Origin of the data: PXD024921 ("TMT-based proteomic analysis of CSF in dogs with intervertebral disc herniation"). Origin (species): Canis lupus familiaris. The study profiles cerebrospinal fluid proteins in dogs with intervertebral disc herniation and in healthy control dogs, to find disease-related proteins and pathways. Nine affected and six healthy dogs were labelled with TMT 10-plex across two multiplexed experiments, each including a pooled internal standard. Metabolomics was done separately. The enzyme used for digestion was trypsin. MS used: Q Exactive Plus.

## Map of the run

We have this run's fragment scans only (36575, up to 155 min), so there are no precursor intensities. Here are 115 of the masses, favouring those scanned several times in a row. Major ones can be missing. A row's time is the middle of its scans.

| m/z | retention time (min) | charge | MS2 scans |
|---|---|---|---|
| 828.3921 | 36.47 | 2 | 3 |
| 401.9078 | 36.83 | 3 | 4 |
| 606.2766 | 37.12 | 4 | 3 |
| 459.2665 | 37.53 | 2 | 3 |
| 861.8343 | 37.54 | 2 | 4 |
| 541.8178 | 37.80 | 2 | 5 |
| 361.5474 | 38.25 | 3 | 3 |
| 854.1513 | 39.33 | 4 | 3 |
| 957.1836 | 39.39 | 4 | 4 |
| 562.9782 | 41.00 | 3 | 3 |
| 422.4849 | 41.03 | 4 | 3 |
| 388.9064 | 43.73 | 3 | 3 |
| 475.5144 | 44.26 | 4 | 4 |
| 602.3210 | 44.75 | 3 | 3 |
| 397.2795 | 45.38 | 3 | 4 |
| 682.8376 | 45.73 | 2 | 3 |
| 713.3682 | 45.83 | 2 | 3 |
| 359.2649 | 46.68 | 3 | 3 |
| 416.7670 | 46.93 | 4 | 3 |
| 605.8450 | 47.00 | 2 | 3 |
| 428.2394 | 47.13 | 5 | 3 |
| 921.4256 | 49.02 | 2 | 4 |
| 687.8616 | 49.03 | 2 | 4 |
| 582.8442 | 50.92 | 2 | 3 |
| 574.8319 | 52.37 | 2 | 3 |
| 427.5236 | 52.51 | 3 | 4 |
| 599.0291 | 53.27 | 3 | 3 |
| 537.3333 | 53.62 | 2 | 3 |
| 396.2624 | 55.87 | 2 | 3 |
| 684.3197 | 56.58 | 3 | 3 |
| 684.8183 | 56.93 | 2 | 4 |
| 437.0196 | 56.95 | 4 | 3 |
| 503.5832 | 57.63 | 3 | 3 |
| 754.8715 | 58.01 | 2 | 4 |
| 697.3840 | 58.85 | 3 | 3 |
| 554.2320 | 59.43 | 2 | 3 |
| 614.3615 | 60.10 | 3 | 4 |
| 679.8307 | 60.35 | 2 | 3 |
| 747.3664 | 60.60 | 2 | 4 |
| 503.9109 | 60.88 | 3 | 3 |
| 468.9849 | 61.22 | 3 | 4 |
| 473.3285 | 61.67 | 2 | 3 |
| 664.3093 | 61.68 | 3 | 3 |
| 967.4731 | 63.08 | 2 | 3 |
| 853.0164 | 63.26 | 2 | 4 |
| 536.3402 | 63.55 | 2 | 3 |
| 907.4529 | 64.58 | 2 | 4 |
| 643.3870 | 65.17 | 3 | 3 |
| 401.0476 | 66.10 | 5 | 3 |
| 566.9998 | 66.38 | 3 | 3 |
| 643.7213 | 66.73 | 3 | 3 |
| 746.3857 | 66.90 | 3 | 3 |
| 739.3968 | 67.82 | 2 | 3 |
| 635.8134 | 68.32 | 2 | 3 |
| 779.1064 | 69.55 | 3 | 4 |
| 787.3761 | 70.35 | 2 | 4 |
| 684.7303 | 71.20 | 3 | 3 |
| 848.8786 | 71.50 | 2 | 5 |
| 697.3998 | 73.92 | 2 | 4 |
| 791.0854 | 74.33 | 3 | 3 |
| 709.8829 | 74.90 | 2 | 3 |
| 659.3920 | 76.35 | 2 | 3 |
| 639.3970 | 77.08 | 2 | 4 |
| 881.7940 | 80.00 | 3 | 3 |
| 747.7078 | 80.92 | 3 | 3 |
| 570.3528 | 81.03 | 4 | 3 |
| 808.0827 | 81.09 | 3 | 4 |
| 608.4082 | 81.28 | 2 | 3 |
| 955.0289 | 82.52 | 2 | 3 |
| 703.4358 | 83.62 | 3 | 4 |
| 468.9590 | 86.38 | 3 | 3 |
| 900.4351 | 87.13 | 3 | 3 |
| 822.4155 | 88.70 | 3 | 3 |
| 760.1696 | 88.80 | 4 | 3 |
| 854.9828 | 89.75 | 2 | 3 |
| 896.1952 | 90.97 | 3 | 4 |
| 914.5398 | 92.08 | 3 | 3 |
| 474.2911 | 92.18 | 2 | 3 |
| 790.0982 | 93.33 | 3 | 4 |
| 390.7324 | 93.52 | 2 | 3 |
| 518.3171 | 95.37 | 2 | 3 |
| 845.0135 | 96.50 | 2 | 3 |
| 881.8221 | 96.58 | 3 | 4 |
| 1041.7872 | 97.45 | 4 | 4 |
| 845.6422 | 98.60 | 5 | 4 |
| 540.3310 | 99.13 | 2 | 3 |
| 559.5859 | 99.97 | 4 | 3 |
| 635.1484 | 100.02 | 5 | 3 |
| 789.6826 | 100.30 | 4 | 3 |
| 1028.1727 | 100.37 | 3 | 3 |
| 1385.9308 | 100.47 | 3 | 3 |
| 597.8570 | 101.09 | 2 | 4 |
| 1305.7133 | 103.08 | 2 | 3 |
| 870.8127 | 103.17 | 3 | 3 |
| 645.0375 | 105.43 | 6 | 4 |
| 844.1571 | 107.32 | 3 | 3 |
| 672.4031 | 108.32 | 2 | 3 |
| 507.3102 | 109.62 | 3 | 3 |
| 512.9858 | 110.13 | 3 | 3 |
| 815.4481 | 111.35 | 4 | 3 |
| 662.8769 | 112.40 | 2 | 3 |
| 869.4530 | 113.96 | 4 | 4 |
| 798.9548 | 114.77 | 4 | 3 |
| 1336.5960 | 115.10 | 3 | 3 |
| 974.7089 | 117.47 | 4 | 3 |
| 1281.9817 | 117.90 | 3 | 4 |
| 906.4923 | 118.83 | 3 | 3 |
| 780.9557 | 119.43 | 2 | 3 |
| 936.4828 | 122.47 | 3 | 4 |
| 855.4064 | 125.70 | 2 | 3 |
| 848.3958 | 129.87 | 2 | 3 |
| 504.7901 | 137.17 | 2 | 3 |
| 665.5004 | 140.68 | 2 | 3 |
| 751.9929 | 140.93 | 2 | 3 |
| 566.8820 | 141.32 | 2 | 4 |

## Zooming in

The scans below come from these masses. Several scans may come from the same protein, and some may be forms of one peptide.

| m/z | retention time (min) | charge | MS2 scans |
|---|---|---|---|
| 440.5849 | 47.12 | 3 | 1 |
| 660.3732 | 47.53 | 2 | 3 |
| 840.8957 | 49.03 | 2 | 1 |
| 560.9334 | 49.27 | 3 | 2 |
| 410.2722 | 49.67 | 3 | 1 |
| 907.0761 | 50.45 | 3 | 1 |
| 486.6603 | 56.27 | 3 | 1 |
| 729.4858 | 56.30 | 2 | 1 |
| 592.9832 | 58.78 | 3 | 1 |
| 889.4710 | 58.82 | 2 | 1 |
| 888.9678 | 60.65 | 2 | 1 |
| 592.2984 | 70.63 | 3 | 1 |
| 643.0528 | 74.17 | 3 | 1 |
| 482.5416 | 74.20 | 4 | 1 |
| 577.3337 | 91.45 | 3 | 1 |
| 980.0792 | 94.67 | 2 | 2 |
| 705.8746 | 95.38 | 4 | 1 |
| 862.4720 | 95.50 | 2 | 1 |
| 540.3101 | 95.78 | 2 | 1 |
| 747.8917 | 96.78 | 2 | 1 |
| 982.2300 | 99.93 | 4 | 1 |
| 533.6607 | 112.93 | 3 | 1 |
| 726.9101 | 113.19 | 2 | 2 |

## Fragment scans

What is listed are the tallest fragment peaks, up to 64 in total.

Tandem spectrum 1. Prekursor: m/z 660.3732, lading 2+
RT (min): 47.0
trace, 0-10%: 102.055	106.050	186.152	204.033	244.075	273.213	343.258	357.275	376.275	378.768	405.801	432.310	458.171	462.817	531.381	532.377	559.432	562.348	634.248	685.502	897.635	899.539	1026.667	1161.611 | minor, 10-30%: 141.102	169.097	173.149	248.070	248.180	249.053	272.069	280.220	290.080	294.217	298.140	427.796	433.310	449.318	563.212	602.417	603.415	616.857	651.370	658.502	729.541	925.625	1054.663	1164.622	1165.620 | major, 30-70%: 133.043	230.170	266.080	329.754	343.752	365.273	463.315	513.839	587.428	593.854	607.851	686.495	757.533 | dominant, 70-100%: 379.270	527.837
Peaks accounted for: 106.050 y(1), 266.080 y(2), 563.212 y(5), 634.248 y(6), 587.428 b(1), 686.495 b(2), 757.533 b(3), 427.796 b(4)^2, 925.625 b(5), 463.315 b(5)^2, 1054.663 b(6), 527.837 b(6)^2, 607.851 b(7)^2, 248.070 y(2)-H2O, 559.432 a(1), 658.502 a(2), 729.541 a(3), 1026.667 a(6), 651.370 prec-H2O^2, 298.140 int PAE, 458.171 int PAEC[Carbamidomethyl], 102.055 imm E, 133.043 imm C(cam), 230.170 intact tag
Sequence: [TMT6plex]-K[TMT6plex]VAPAEC[Carbamidomethyl]S, 99%

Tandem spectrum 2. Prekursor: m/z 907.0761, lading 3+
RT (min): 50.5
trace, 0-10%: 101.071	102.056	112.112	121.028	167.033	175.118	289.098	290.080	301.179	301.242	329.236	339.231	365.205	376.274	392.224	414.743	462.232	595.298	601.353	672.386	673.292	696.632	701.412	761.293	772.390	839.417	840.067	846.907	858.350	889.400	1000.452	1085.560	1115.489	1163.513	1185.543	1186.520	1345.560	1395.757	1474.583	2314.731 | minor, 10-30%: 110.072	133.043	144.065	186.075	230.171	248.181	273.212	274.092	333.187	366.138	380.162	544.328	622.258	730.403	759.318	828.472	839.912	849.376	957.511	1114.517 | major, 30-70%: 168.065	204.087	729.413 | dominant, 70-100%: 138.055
Peaks accounted for: 175.118 y(1), 333.187 y(3), 462.232 y(4), 622.258 y(5), 759.318 y(6), 380.162 y(6)^2, 1000.452 y(8), 1114.517 y(10), 1185.543 y(11), 1345.560 y(12), 673.292 y(12)^2, 329.236 b(1), 544.328 b(3), 601.353 b(4), 729.413 b(5), 828.472 b(6), 957.511 b(7), 1085.560 b(8), 301.242 a(1), 701.412 a(5), 289.098 int C[Carbamidomethyl]AG, 101.071 imm Q, 102.056 imm E, 110.072 imm H, 133.043 imm C(cam), 230.171 intact tag
Sequence: [TMT6plex]-VSQGQVEQC[Carbamidomethyl]EC[Carbamidomethyl]AGGQIHC[Carbamidomethyl]EGTR, 99%

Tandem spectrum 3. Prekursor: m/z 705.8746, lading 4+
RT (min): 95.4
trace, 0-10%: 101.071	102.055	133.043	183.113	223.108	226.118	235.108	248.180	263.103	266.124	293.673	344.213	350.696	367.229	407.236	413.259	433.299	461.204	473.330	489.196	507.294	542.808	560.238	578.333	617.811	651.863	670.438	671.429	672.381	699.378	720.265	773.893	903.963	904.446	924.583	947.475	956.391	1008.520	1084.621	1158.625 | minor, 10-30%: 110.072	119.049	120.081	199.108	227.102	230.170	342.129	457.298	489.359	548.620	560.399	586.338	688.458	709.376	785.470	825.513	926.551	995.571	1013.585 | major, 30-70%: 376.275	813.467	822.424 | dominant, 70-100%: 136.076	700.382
Peaks accounted for: none
Sequence: unknown

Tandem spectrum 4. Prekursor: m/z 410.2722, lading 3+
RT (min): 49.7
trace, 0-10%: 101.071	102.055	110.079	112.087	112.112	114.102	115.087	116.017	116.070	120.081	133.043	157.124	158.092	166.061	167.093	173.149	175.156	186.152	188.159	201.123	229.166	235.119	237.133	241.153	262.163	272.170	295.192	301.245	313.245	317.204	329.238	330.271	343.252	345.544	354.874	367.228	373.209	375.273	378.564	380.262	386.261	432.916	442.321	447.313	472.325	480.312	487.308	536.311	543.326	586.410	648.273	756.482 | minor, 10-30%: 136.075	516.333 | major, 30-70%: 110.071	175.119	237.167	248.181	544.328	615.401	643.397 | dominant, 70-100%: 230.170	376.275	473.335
Peaks accounted for: 376.275 y(1), 237.167 y(2)^2, 586.410 y(3), 229.166 y(4)^3, 544.328 b(3), 643.397 b(4), 756.482 b(5), 330.271 a(1), 516.333 a(3), 615.401 a(4), 230.170 intact tag
Sequence: K[TMT6plex]DAVIPK[TMT6plex], 40%

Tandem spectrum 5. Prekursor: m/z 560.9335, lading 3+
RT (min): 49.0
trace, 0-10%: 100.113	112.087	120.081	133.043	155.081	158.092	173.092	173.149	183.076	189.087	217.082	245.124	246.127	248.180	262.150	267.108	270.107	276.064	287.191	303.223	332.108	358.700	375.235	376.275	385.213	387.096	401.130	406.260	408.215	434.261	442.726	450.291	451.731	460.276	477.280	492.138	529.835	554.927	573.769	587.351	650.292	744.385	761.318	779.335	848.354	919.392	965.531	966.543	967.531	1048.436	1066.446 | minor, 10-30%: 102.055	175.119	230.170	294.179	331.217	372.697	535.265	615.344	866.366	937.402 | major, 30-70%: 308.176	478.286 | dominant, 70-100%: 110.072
Peaks accounted for: 175.119 y(1), 262.150 y(2), 375.235 y(3), 535.265 y(4), 650.292 y(5), 779.335 y(6), 866.366 y(7), 937.402 y(8), 1066.446 y(9), 331.217 b(1), 478.286 b(2), 615.344 b(3), 308.176 b(3)^2, 744.385 b(4), 372.697 b(4)^2, 408.215 b(5)^2, 451.731 b(6)^2, 573.769 b(8)^2, 158.092 y(1)-NH3, 245.124 y(2)-NH3, 761.318 y(6)-H2O, 848.354 y(7)-H2O, 919.392 y(8)-H2O, 1048.436 y(9)-H2O, 460.276 b(2)-H2O, 442.726 b(6)-H2O^2, 303.223 a(1), 450.291 a(2), 587.351 a(3), 554.927 prec-H2O^3, 189.087 int SE-CO, 217.082 int SE, 267.108 int HE, 276.064 int DC[Carbamidomethyl], 332.108 int SED, 492.138 int SEDC[Carbamidomethyl], 102.055 imm E, 110.072 imm H, 112.087 imm R-NH3, 120.081 imm F, 133.043 imm C(cam), 230.170 intact tag
Sequence: [TMT6plex]-TFHEASEDC[Carbamidomethyl]ISR, 99%

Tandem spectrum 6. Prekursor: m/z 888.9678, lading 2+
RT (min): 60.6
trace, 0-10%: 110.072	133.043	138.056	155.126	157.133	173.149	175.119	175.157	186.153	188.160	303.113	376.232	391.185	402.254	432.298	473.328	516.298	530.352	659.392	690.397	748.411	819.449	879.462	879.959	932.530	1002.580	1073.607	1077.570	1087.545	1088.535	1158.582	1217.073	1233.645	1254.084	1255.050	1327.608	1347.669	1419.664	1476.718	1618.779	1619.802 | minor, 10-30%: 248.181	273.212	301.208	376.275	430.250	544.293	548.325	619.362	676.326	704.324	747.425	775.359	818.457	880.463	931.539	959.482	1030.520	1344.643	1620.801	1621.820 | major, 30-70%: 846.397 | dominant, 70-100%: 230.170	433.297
Peaks accounted for: 376.275 y(1), 433.297 y(2), 548.325 y(3), 619.362 y(4), 690.397 y(5), 747.425 y(6), 818.457 y(7), 931.539 y(8), 1002.580 y(9), 1073.607 y(10), 1233.645 y(11), 1476.718 y(13), 301.208 b(1), 430.250 b(2), 544.293 b(3), 704.324 b(4), 775.359 b(5), 846.397 b(6), 959.482 b(7), 1030.520 b(8), 1087.545 b(9), 1158.582 b(10), 1344.643 b(12), 1327.608 b(12)-NH3, 273.212 a(1), 402.254 a(2), 516.298 a(3), 676.326 a(4), 879.959 prec-H2O^2, 880.463 prec-NH3^2, 303.113 int C[Carbamidomethyl]AA, 133.043 imm C(cam), 230.170 intact tag
Sequence: [TMT6plex]-AENC[Carbamidomethyl]AALAGAAN[Deamidated]GK[TMT6plex], 99%

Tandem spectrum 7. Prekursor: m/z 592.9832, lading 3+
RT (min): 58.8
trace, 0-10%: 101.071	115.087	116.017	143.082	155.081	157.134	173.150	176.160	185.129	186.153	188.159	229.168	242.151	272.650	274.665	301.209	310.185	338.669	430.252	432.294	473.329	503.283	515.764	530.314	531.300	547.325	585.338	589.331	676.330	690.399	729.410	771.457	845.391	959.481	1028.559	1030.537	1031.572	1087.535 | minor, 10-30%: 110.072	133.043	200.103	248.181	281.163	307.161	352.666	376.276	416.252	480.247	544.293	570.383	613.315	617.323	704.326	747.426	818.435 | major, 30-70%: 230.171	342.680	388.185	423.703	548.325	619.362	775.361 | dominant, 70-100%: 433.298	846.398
Same neutral mass as scan 6, in a different charge state, but 2 min earlier. Shared peaks include scan 6's b(7), b(9), y(1), y(2), y(3), y(4), y(5) and y(6).
Peaks accounted for: 376.276 y(1), 433.298 y(2), 548.325 y(3), 274.665 y(3)^2, 619.362 y(4), 310.185 y(4)^2, 690.399 y(5), 747.426 y(6), 617.323 y(11)^2, 301.209 b(1), 430.252 b(2), 544.293 b(3), 704.326 b(4), 775.361 b(5), 846.398 b(6), 959.481 b(7), 1087.535 b(9), 530.314 y(3)-H2O, 531.300 y(3)-NH3, 676.330 a(4), 115.087 int AA-CO, 143.082 int AA, 157.134 int AL-CO, 185.129 int AL, 200.103 int AGA, 242.151 int LAG, 133.043 imm C(cam), 230.171 intact tag
Sequence: [TMT6plex]-AENC[Carbamidomethyl]AALAGAAN[Deamidated]GK[TMT6plex], 99%

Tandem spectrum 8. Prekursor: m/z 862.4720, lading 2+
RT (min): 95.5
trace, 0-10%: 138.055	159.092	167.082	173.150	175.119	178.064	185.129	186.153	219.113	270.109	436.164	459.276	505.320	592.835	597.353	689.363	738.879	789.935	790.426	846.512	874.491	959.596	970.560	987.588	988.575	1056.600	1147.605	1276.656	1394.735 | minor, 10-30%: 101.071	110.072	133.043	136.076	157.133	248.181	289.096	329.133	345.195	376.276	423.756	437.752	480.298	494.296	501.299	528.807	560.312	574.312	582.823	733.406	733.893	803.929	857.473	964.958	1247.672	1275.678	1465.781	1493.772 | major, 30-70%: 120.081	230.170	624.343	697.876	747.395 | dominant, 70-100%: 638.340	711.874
Peaks accounted for: 345.195 b(1), 501.299 b(2), 874.491 b(5), 987.588 b(6), 494.296 b(6)^2, 1147.605 b(7), 574.312 b(7)^2, 1275.678 b(8), 638.340 b(8)^2, 711.874 b(9)^2, 1493.772 b(10), 747.395 b(10)^2, 803.929 b(11)^2, 560.312 y(5)-NH3, 597.353 b(3)-NH3, 857.473 b(5)-NH3, 970.560 b(6)-NH3, 738.879 b(10)-NH3^2, 1247.672 a(8), 1465.781 a(10), 157.133 int AI-CO, 185.129 int AI, 219.113 int FA, 289.096 int C[Carbamidomethyl]Q, 436.164 int C[Carbamidomethyl]QF, 101.071 imm Q, 120.081 imm F, 133.043 imm C(cam), 136.076 imm Y, 230.170 intact tag
Sequence: [TMT6plex]-DRLPYIC[Carbamidomethyl]QFAIV, 99%

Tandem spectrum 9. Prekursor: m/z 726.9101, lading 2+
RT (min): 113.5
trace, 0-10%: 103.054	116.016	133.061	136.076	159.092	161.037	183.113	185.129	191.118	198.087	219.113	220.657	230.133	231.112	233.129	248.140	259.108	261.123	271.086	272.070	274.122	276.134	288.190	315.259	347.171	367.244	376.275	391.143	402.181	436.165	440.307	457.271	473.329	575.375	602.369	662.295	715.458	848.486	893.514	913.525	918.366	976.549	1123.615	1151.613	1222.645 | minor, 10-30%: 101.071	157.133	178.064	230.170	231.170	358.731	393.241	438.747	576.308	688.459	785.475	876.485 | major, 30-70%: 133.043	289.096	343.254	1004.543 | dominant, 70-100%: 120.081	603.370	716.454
Relative to scan 8, the neutral mass is about 271.12 Da lighter. Moved by the same mass: that scan's b(5) to 603.370 (b(3) here), b(6) to 716.454 (b(4) here), b(7) to 876.485 (b(5) here), b(8) to 1004.543 (b(6) here), b(10) to 1222.645 (b(8) here).
Peaks accounted for: 231.170 y(2), 343.254 b(1), 440.307 b(2), 603.370 b(3), 716.454 b(4), 876.485 b(5), 1004.543 b(6), 1151.613 b(7), 1222.645 b(8), 315.259 a(1), 575.375 a(3), 688.459 a(4), 848.486 a(5), 976.549 a(6), 1123.615 a(7), 157.133 int AI-CO, 185.129 int AI, 191.118 int FA-CO, 219.113 int FA, 233.129 int PY-CO, 248.140 int QF-CO, 261.123 int PY, 274.122 int IC[Carbamidomethyl], 276.134 int QF, 289.096 int C[Carbamidomethyl]Q, 347.171 int QFA, 402.181 int IC[Carbamidomethyl]Q, 436.165 int C[Carbamidomethyl]QF, 662.295 int PYIC[Carbamidomethyl]Q, 101.071 imm Q, 120.081 imm F, 133.043 imm C(cam), 136.076 imm Y, 230.170 intact tag
Sequence: [TMT6plex]-LPYIC[Carbamidomethyl]QFAIV, 99%

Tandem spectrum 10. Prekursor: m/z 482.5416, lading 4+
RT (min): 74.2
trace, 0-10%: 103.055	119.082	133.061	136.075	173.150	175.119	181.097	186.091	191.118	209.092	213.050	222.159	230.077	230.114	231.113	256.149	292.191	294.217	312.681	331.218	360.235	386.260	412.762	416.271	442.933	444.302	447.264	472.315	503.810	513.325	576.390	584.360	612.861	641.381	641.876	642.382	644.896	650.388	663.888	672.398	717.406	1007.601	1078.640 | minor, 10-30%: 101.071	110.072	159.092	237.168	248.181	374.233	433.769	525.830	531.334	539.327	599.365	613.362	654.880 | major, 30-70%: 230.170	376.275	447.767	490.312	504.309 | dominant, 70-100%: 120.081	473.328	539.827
Peaks accounted for: 376.275 y(1), 473.328 y(2), 237.168 y(2)^2, 294.217 b(1)^2, 374.233 b(2)^2, 447.767 b(3)^2, 504.309 b(4)^2, 1078.640 b(5), 539.827 b(5)^2, 613.362 b(6)^2, 663.888 b(7)^2, 584.360 y(3)-NH3, 654.880 b(7)-H2O^2, 230.114 int TQ, 101.071 imm Q, 120.081 imm F, 230.170 intact tag
Sequence: [TMT6plex]-K[TMT6plex]C[Carbamidomethyl]FLAFTQPK[TMT6plex], 99%

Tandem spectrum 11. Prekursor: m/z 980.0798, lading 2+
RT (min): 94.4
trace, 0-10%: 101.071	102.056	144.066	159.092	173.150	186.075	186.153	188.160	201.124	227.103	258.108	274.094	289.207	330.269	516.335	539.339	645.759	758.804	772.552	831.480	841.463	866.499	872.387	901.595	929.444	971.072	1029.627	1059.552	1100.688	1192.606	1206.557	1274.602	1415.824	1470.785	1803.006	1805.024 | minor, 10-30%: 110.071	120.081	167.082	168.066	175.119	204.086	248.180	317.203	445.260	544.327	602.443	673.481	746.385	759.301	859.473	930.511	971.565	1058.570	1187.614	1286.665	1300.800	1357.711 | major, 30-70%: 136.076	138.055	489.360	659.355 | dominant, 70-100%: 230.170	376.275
Peaks accounted for: 376.275 y(1), 489.360 y(2), 602.443 y(3), 673.481 y(4), 772.552 y(5), 901.595 y(6), 1100.688 y(8), 1300.800 y(10), 1415.824 y(11), 317.203 b(1), 445.260 b(2), 544.327 b(3), 659.355 b(4), 746.385 b(5), 859.473 b(6), 930.511 b(7), 1058.570 b(8), 1187.614 b(9), 1286.665 b(10), 1357.711 b(11), 1470.785 b(12), 841.463 b(6)-H2O, 289.207 a(1), 516.335 a(3), 831.480 a(6), 971.072 prec-H2O^2, 971.565 prec-NH3^2, 201.124 int SL, 258.108 int QE, 101.071 imm Q, 102.056 imm E, 230.170 intact tag
Sequence: [TMT6plex]-SQVDSLAQEVALLK[TMT6plex], 99%

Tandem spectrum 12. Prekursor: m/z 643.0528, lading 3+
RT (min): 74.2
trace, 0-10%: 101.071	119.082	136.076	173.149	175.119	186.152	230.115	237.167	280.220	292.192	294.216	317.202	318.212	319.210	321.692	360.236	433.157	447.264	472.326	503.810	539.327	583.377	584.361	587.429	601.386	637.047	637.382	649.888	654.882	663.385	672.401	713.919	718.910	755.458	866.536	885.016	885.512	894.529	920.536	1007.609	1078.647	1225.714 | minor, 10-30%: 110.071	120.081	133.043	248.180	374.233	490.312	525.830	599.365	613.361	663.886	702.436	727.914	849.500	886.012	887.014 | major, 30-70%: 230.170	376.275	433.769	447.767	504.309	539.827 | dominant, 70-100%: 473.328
Same neutral mass as scan 10, in a different charge state and at about the same time. The peaks in common include scan 10's b(4)^2, b(5), b(5)^2, b(6)^2, b(7)^2, y(1), y(2) and y(2)^2.
Peaks accounted for: 376.275 y(1), 473.328 y(2), 237.167 y(2)^2, 601.386 y(3), 702.436 y(4), 849.500 y(5), 920.536 y(6), 587.429 b(1), 294.216 b(1)^2, 374.233 b(2)^2, 894.529 b(3), 447.767 b(3)^2, 1007.609 b(4), 504.309 b(4)^2, 1078.647 b(5), 539.827 b(5)^2, 1225.714 b(6), 613.361 b(6)^2, 663.886 b(7)^2, 727.914 b(8)^2, 583.377 y(3)-H2O, 584.361 y(3)-NH3, 654.882 b(7)-H2O^2, 718.910 b(8)-H2O^2, 866.536 a(3), 637.047 prec-H2O^3, 637.382 prec-NH3^3, 230.115 int TQ, 101.071 imm Q, 120.081 imm F, 133.043 imm C(cam), 230.170 intact tag
Sequence: [TMT6plex]-K[TMT6plex]C[Carbamidomethyl]FLAFTQPK[TMT6plex], 99%

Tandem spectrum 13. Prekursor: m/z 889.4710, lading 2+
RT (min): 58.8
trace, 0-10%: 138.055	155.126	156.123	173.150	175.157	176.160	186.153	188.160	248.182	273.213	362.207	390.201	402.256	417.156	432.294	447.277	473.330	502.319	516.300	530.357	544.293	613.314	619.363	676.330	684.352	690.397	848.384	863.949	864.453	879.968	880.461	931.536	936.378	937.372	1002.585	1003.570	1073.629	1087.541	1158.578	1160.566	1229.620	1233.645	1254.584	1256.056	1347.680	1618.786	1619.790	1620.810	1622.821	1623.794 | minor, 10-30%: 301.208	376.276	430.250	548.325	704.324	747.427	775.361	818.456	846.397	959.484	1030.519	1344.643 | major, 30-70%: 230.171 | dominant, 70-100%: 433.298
Peaks accounted for: 376.276 y(1), 433.298 y(2), 548.325 y(3), 619.363 y(4), 690.397 y(5), 747.427 y(6), 818.456 y(7), 931.536 y(8), 1002.585 y(9), 1233.645 y(11), 1347.680 y(12), 301.208 b(1), 430.250 b(2), 544.293 b(3), 704.324 b(4), 775.361 b(5), 846.397 b(6), 959.484 b(7), 1030.519 b(8), 1087.541 b(9), 1158.578 b(10), 1229.620 b(11), 1344.643 b(12), 273.213 a(1), 402.256 a(2), 516.300 a(3), 676.330 a(4), 879.968 prec-H2O^2, 880.461 prec-NH3^2, 417.156 int NC[Carbamidomethyl]AA, 230.171 intact tag
Sequence: [TMT6plex]-AENC[Carbamidomethyl]AALAGAAN[Deamidated]GK[TMT6plex] selected as M+1, 90%

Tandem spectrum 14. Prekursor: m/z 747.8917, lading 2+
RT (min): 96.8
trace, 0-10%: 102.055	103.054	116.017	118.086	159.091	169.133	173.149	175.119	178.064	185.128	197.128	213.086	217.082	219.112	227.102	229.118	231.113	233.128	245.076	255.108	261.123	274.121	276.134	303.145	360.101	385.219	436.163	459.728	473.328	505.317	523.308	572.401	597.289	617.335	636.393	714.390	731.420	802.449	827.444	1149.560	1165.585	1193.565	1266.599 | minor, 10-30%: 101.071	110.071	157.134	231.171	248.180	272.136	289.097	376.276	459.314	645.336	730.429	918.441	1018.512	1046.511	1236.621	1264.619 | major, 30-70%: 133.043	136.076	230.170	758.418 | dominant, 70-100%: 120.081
Against scan 8, the neutral mass is about 229.16 Da lighter. Shifted by that mass, divided by the ion's charge: that scan's b(2) to 272.136, b(5) to 645.336, b(6) to 758.418, b(7) to 918.441, b(7)^2 to 459.728.
Peaks accounted for: 118.086 y(1), 231.171 y(2), 272.136 b(2), 385.219 b(3), 645.336 b(5), 758.418 b(6), 918.441 b(7), 459.728 b(7)^2, 1046.511 b(8), 1193.565 b(9), 597.289 b(9)^2, 1264.619 b(10), 255.108 b(2)-NH3, 730.429 a(6), 1018.512 a(8), 1165.585 a(9), 1236.621 a(10), 157.134 int AI-CO, 185.128 int AI, 219.112 int FA, 233.128 int PY-CO, 261.123 int PY, 274.121 int IC[Carbamidomethyl], 276.134 int QF, 289.097 int C[Carbamidomethyl]Q, 436.163 int C[Carbamidomethyl]QF, 101.071 imm Q, 120.081 imm F, 133.043 imm C(cam), 136.076 imm Y
Sequence: DRLPYIC[Carbamidomethyl]QFAIV, 99%

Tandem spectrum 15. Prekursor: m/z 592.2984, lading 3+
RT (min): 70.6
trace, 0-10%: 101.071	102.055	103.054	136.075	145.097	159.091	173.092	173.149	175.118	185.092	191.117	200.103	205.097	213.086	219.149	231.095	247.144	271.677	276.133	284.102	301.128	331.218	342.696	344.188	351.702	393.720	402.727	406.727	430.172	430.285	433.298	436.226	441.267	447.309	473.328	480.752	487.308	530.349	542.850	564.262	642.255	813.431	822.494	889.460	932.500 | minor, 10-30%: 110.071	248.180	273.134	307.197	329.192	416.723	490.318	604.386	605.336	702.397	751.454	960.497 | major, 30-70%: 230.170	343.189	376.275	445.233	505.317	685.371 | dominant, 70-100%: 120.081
Peaks accounted for: 376.275 y(1), 433.298 y(2), 490.318 y(3), 702.397 y(5), 351.702 y(5)^2, 301.128 b(2), 430.172 b(3), 685.371 y(5)-NH3, 342.696 y(5)-H2O^2, 343.189 y(5)-NH3^2, 813.431 y(6)-NH3, 406.727 y(6)-H2O^2, 284.102 b(2)-NH3, 642.255 b(5)-H2O, 273.134 a(2), 101.071 imm Q, 102.055 imm E, 159.091 imm W, 230.170 intact tag
Sequence: NWETEITAQPDGGK[TMT6plex], 99%

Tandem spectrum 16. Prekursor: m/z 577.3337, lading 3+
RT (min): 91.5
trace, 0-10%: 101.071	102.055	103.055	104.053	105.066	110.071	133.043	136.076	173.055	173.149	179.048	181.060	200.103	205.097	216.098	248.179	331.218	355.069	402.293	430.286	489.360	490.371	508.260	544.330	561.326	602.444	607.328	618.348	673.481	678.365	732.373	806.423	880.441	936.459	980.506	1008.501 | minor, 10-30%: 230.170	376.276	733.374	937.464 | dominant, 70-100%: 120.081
Against scan 11, the neutral mass is about 229.17 Da lighter. Recurring here: scan 11's y(1), y(2), y(3) and y(4). Shifted by that mass: that scan's b(2) to 216.098.
Peaks accounted for: 376.276 y(1), 489.360 y(2), 602.444 y(3), 673.481 y(4), 216.098 b(2), 101.071 imm Q, 102.055 imm E, 230.170 intact tag
Sequence: SQVDSLAQEVALLK[TMT6plex], 80%

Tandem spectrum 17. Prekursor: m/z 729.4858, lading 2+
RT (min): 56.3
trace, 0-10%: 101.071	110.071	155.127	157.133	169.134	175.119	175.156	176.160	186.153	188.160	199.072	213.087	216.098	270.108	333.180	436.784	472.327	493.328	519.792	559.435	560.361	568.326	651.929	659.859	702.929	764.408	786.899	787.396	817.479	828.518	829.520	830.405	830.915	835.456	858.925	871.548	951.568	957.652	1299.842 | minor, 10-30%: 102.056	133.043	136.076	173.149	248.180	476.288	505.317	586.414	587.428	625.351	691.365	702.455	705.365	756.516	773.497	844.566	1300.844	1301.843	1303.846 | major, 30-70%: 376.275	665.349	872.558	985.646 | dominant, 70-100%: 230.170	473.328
Peaks accounted for: 376.275 y(1), 473.328 y(2), 586.414 y(3), 756.516 y(5), 871.548 y(6), 587.428 b(1), 702.455 b(2), 773.497 b(3), 872.558 b(4), 436.784 b(4)^2, 985.646 b(5), 493.328 b(5)^2, 559.435 a(1), 844.566 a(4), 957.652 a(5), 230.170 intact tag
Sequence: [TMT6plex]-K[TMT6plex]DAVIPK[TMT6plex], 99%

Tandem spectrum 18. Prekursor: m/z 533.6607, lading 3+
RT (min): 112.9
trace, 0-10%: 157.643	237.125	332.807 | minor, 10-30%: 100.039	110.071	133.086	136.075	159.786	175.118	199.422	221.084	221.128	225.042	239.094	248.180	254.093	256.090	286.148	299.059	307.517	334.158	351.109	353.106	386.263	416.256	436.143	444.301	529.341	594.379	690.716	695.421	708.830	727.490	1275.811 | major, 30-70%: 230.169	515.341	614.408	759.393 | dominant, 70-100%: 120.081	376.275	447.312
Peaks accounted for: 175.118 y(1), 416.256 y(3), 529.341 y(4), 759.393 y(6), 444.301 b(2), 515.341 b(3), 614.408 b(4), 727.490 b(5), 286.148 y(2)-NH3, 230.169 intact tag
Sequence: [TMT6plex]-TIAVLLDDILQR, 98%

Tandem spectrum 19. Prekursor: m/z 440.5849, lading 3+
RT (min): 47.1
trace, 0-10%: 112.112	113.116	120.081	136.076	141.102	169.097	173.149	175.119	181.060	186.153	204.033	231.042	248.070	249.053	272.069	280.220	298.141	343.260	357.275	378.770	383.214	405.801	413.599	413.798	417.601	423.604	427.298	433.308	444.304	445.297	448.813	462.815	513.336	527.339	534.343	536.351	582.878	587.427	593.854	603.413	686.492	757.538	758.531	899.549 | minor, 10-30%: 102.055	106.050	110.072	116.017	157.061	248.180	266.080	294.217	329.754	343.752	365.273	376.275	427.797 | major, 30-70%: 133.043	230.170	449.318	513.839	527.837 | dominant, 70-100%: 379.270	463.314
Same neutral mass as scan 1, at another charge and at about the same time. The peaks in common include that scan's b(1), b(2), b(3), b(4)^2, b(5)^2, b(6)^2, y(1) and y(2).
Peaks accounted for: 106.050 y(1), 266.080 y(2), 587.427 b(1), 294.217 b(1)^2, 686.492 b(2), 343.752 b(2)^2, 757.538 b(3), 379.270 b(3)^2, 427.797 b(4)^2, 463.314 b(5)^2, 527.837 b(6)^2, 248.070 y(2)-H2O, 141.102 int AP-CO, 169.097 int AP, 298.141 int PAE, 102.055 imm E, 133.043 imm C(cam), 230.170 intact tag
Sequence: [TMT6plex]-K[TMT6plex]VAPAEC[Carbamidomethyl]S, 99%

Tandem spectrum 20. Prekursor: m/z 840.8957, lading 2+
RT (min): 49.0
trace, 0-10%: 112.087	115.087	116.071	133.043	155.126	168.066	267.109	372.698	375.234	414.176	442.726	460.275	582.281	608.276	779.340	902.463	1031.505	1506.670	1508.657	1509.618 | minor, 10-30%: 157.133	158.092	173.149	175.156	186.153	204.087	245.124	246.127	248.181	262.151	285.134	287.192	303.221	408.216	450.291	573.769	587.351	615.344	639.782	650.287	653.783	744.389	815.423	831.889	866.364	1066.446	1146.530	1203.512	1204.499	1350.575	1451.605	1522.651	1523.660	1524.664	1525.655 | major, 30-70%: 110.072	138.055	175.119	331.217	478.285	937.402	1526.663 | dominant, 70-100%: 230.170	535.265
The same neutral mass as scan 5, in a different charge state and at about the same time. Shared peaks include that scan's y(2), y(3), y(4), y(5), y(6), y(7), y(8) and y(9).
Peaks accounted for: 175.119 y(1), 262.151 y(2), 375.234 y(3), 535.265 y(4), 650.287 y(5), 779.340 y(6), 866.364 y(7), 937.402 y(8), 1066.446 y(9), 1203.512 y(10), 1350.575 y(11), 331.217 b(1), 478.285 b(2), 615.344 b(3), 744.389 b(4), 815.423 b(5), 902.463 b(6), 1031.505 b(7), 1146.530 b(8), 573.769 b(8)^2, 653.783 b(9)^2, 1506.670 b(11), 158.092 y(1)-NH3, 245.124 y(2)-NH3, 460.275 b(2)-H2O, 442.726 b(6)-H2O^2, 303.221 a(1), 450.291 a(2), 587.351 a(3), 831.889 prec-H2O^2, 267.109 int HE, 285.134 int FH, 414.176 int FHE, 110.072 imm H, 112.087 imm R-NH3, 133.043 imm C(cam), 230.170 intact tag
Sequence: [TMT6plex]-TFHEASEDC[Carbamidomethyl]ISR, 99%

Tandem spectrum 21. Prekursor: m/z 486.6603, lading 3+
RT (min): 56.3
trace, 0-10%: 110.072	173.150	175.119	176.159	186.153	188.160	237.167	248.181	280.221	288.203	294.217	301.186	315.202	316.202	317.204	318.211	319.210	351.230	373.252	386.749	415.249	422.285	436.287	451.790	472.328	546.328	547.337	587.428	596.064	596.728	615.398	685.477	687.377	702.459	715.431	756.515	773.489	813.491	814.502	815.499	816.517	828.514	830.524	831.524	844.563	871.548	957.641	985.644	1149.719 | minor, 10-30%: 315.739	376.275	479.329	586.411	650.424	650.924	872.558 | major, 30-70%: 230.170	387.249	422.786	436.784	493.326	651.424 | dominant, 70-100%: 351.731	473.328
Same neutral mass as scan 17, in a different charge state and at about the same time. Recurring here: that scan's b(4)^2, b(5), b(5)^2, y(1), y(2), y(3), y(5) and y(6).
Peaks accounted for: 376.275 y(1), 473.328 y(2), 237.167 y(2)^2, 586.411 y(3), 685.477 y(4), 756.515 y(5), 871.548 y(6), 587.428 b(1), 294.217 b(1)^2, 702.459 b(2), 351.731 b(2)^2, 773.489 b(3), 387.249 b(3)^2, 872.558 b(4), 436.784 b(4)^2, 985.644 b(5), 493.326 b(5)^2, 844.563 a(4), 230.170 intact tag
Sequence: [TMT6plex]-K[TMT6plex]DAVIPK[TMT6plex], 99%

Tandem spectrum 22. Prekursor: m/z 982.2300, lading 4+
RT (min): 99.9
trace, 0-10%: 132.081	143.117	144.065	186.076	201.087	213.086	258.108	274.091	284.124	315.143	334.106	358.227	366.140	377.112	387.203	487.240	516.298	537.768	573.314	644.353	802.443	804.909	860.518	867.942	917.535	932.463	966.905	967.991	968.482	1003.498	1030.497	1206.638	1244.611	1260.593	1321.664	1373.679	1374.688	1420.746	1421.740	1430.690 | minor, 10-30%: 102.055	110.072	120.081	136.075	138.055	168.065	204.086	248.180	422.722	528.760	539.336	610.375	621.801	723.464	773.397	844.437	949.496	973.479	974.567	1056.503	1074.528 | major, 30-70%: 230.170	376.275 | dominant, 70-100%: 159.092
Peaks accounted for: 376.275 y(1), 539.336 y(2), 610.375 y(3), 723.464 y(4), 860.518 y(5), 917.535 y(6), 974.567 y(7), 1206.638 y(9), 1321.664 y(10), 1420.746 y(11), 867.942 y(14)^2, 932.463 y(15)^2, 967.991 y(16)^2, 1003.498 y(17)^2, 358.227 b(1), 516.298 b(3), 573.314 b(4), 644.353 b(5), 773.397 b(6), 844.437 b(7), 973.479 b(8), 1074.528 b(9), 1260.593 b(10), 1373.679 b(11), 1430.690 b(12), 1056.503 b(9)-H2O, 201.087 int AE, 258.108 int GAE, 315.143 int GAW, 334.106 int DM[Oxidation]A, 377.112 int NDM[Oxidation], 102.055 imm E, 110.072 imm H, 136.075 imm Y, 159.092 imm W, 230.170 intact tag, 1374.688 b(11) 13C, 1421.740 y(11) 13C
Sequence: [TMT6plex]-QSAGAEAETWLGLNDM[Oxidation]AAEGAWVDMTGGHIAYK[TMT6plex] selected as M+1, 95%

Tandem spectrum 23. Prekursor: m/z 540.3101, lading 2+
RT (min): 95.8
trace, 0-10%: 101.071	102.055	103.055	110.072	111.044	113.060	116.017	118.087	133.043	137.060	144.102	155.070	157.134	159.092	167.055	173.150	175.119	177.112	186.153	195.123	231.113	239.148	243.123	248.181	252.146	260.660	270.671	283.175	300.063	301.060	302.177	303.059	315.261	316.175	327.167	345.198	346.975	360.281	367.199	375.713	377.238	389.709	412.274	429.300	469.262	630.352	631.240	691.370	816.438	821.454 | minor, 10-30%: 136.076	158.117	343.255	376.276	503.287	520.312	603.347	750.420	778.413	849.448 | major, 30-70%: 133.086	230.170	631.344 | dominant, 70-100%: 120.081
Against scan 9, this peptide measures about 373.20 Da lighter. Recurring here: scan 9's b(1). Shifted by that mass: that scan's b(5) to 503.287 (b(2) here), b(6) to 631.344 (b(3) here), b(7) to 778.413 (b(4) here), b(8) to 849.448 (b(5) here).
Peaks accounted for: 118.087 y(1), 343.255 b(1), 503.287 b(2), 631.344 b(3), 778.413 b(4), 849.448 b(5), 315.261 a(1), 603.347 a(3), 750.420 a(4), 821.454 a(5), 101.071 imm Q, 120.081 imm F, 133.043 imm C(cam), 230.170 intact tag
Sequence: [TMT6plex]-IC[Carbamidomethyl]QFAIV, 98%

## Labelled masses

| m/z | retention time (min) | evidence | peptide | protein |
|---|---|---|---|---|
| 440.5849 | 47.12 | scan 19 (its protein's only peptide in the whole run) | [TMT6plex]-K[TMT6plex]VAPAEC[Carbamidomethyl]S | Ig-like domain-containing protein (A0A8C0SZ77) (rests on one peptide) |
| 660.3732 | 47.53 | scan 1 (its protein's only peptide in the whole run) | [TMT6plex]-K[TMT6plex]VAPAEC[Carbamidomethyl]S | Ig-like domain-containing protein (A0A8C0SZ77) (rests on one peptide) |
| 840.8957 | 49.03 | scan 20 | [TMT6plex]-TFHEASEDC[Carbamidomethyl]ISR | CLEC3B |
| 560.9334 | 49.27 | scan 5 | [TMT6plex]-TFHEASEDC[Carbamidomethyl]ISR | CLEC3B |
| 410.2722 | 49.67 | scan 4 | K[TMT6plex]DAVIPK[TMT6plex] (only a guess) | CLEC3B, if the peptide is right |
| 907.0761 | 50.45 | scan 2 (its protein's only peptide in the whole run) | [TMT6plex]-VSQGQVEQC[Carbamidomethyl]EC[Carbamidomethyl]AGGQIHC[Carbamidomethyl]EGTR | HGFAC (rests on one peptide) |
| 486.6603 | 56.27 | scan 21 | [TMT6plex]-K[TMT6plex]DAVIPK[TMT6plex] | CLEC3B |
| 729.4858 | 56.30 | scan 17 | [TMT6plex]-K[TMT6plex]DAVIPK[TMT6plex] | CLEC3B |
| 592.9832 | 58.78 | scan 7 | [TMT6plex]-AENC[Carbamidomethyl]AALAGAAN[Deamidated]GK[TMT6plex] | CLEC3B |
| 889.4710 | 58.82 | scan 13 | [TMT6plex]-AENC[Carbamidomethyl]AALAGAAN[Deamidated]GK[TMT6plex] selected as M+1 | CLEC3B |
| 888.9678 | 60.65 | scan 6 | [TMT6plex]-AENC[Carbamidomethyl]AALAGAAN[Deamidated]GK[TMT6plex] | CLEC3B |
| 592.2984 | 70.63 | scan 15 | NWETEITAQPDGGK[TMT6plex] | CLEC3B |
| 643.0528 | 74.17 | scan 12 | [TMT6plex]-K[TMT6plex]C[Carbamidomethyl]FLAFTQPK[TMT6plex] | CLEC3B |
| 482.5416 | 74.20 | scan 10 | [TMT6plex]-K[TMT6plex]C[Carbamidomethyl]FLAFTQPK[TMT6plex] | CLEC3B |
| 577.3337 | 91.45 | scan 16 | SQVDSLAQEVALLK[TMT6plex] (uncertain) | CLEC3B, if the peptide is right |
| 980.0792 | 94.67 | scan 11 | [TMT6plex]-SQVDSLAQEVALLK[TMT6plex] | CLEC3B |
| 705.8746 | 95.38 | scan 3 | unlabelled | - |
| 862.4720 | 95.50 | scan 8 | [TMT6plex]-DRLPYIC[Carbamidomethyl]QFAIV | CLEC3B |
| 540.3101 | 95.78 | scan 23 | [TMT6plex]-IC[Carbamidomethyl]QFAIV | CLEC3B |
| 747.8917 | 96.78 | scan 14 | DRLPYIC[Carbamidomethyl]QFAIV | CLEC3B |
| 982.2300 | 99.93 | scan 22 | [TMT6plex]-QSAGAEAETWLGLNDM[Oxidation]AAEGAWVDMTGGHIAYK[TMT6plex] selected as M+1 | CLEC3B |
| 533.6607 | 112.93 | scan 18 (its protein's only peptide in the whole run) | [TMT6plex]-TIAVLLDDILQR | CCDC126 (rests on one peptide) |
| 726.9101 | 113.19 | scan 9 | [TMT6plex]-LPYIC[Carbamidomethyl]QFAIV | CLEC3B |

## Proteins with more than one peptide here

- Scans 5, 6, 7, 8, 9, 10, 11, 12, 13, 14, 15, 17, 20, 21, 22 and 23: 10 peptides of C-type lectin domain family 3 member B (CLEC3B, A0A8C0N269). These scans cover residues 36-42, 49-62, 80-101, 123-183 and 191-202 of its 202 residues. Scans 4 and 16 may belong here too.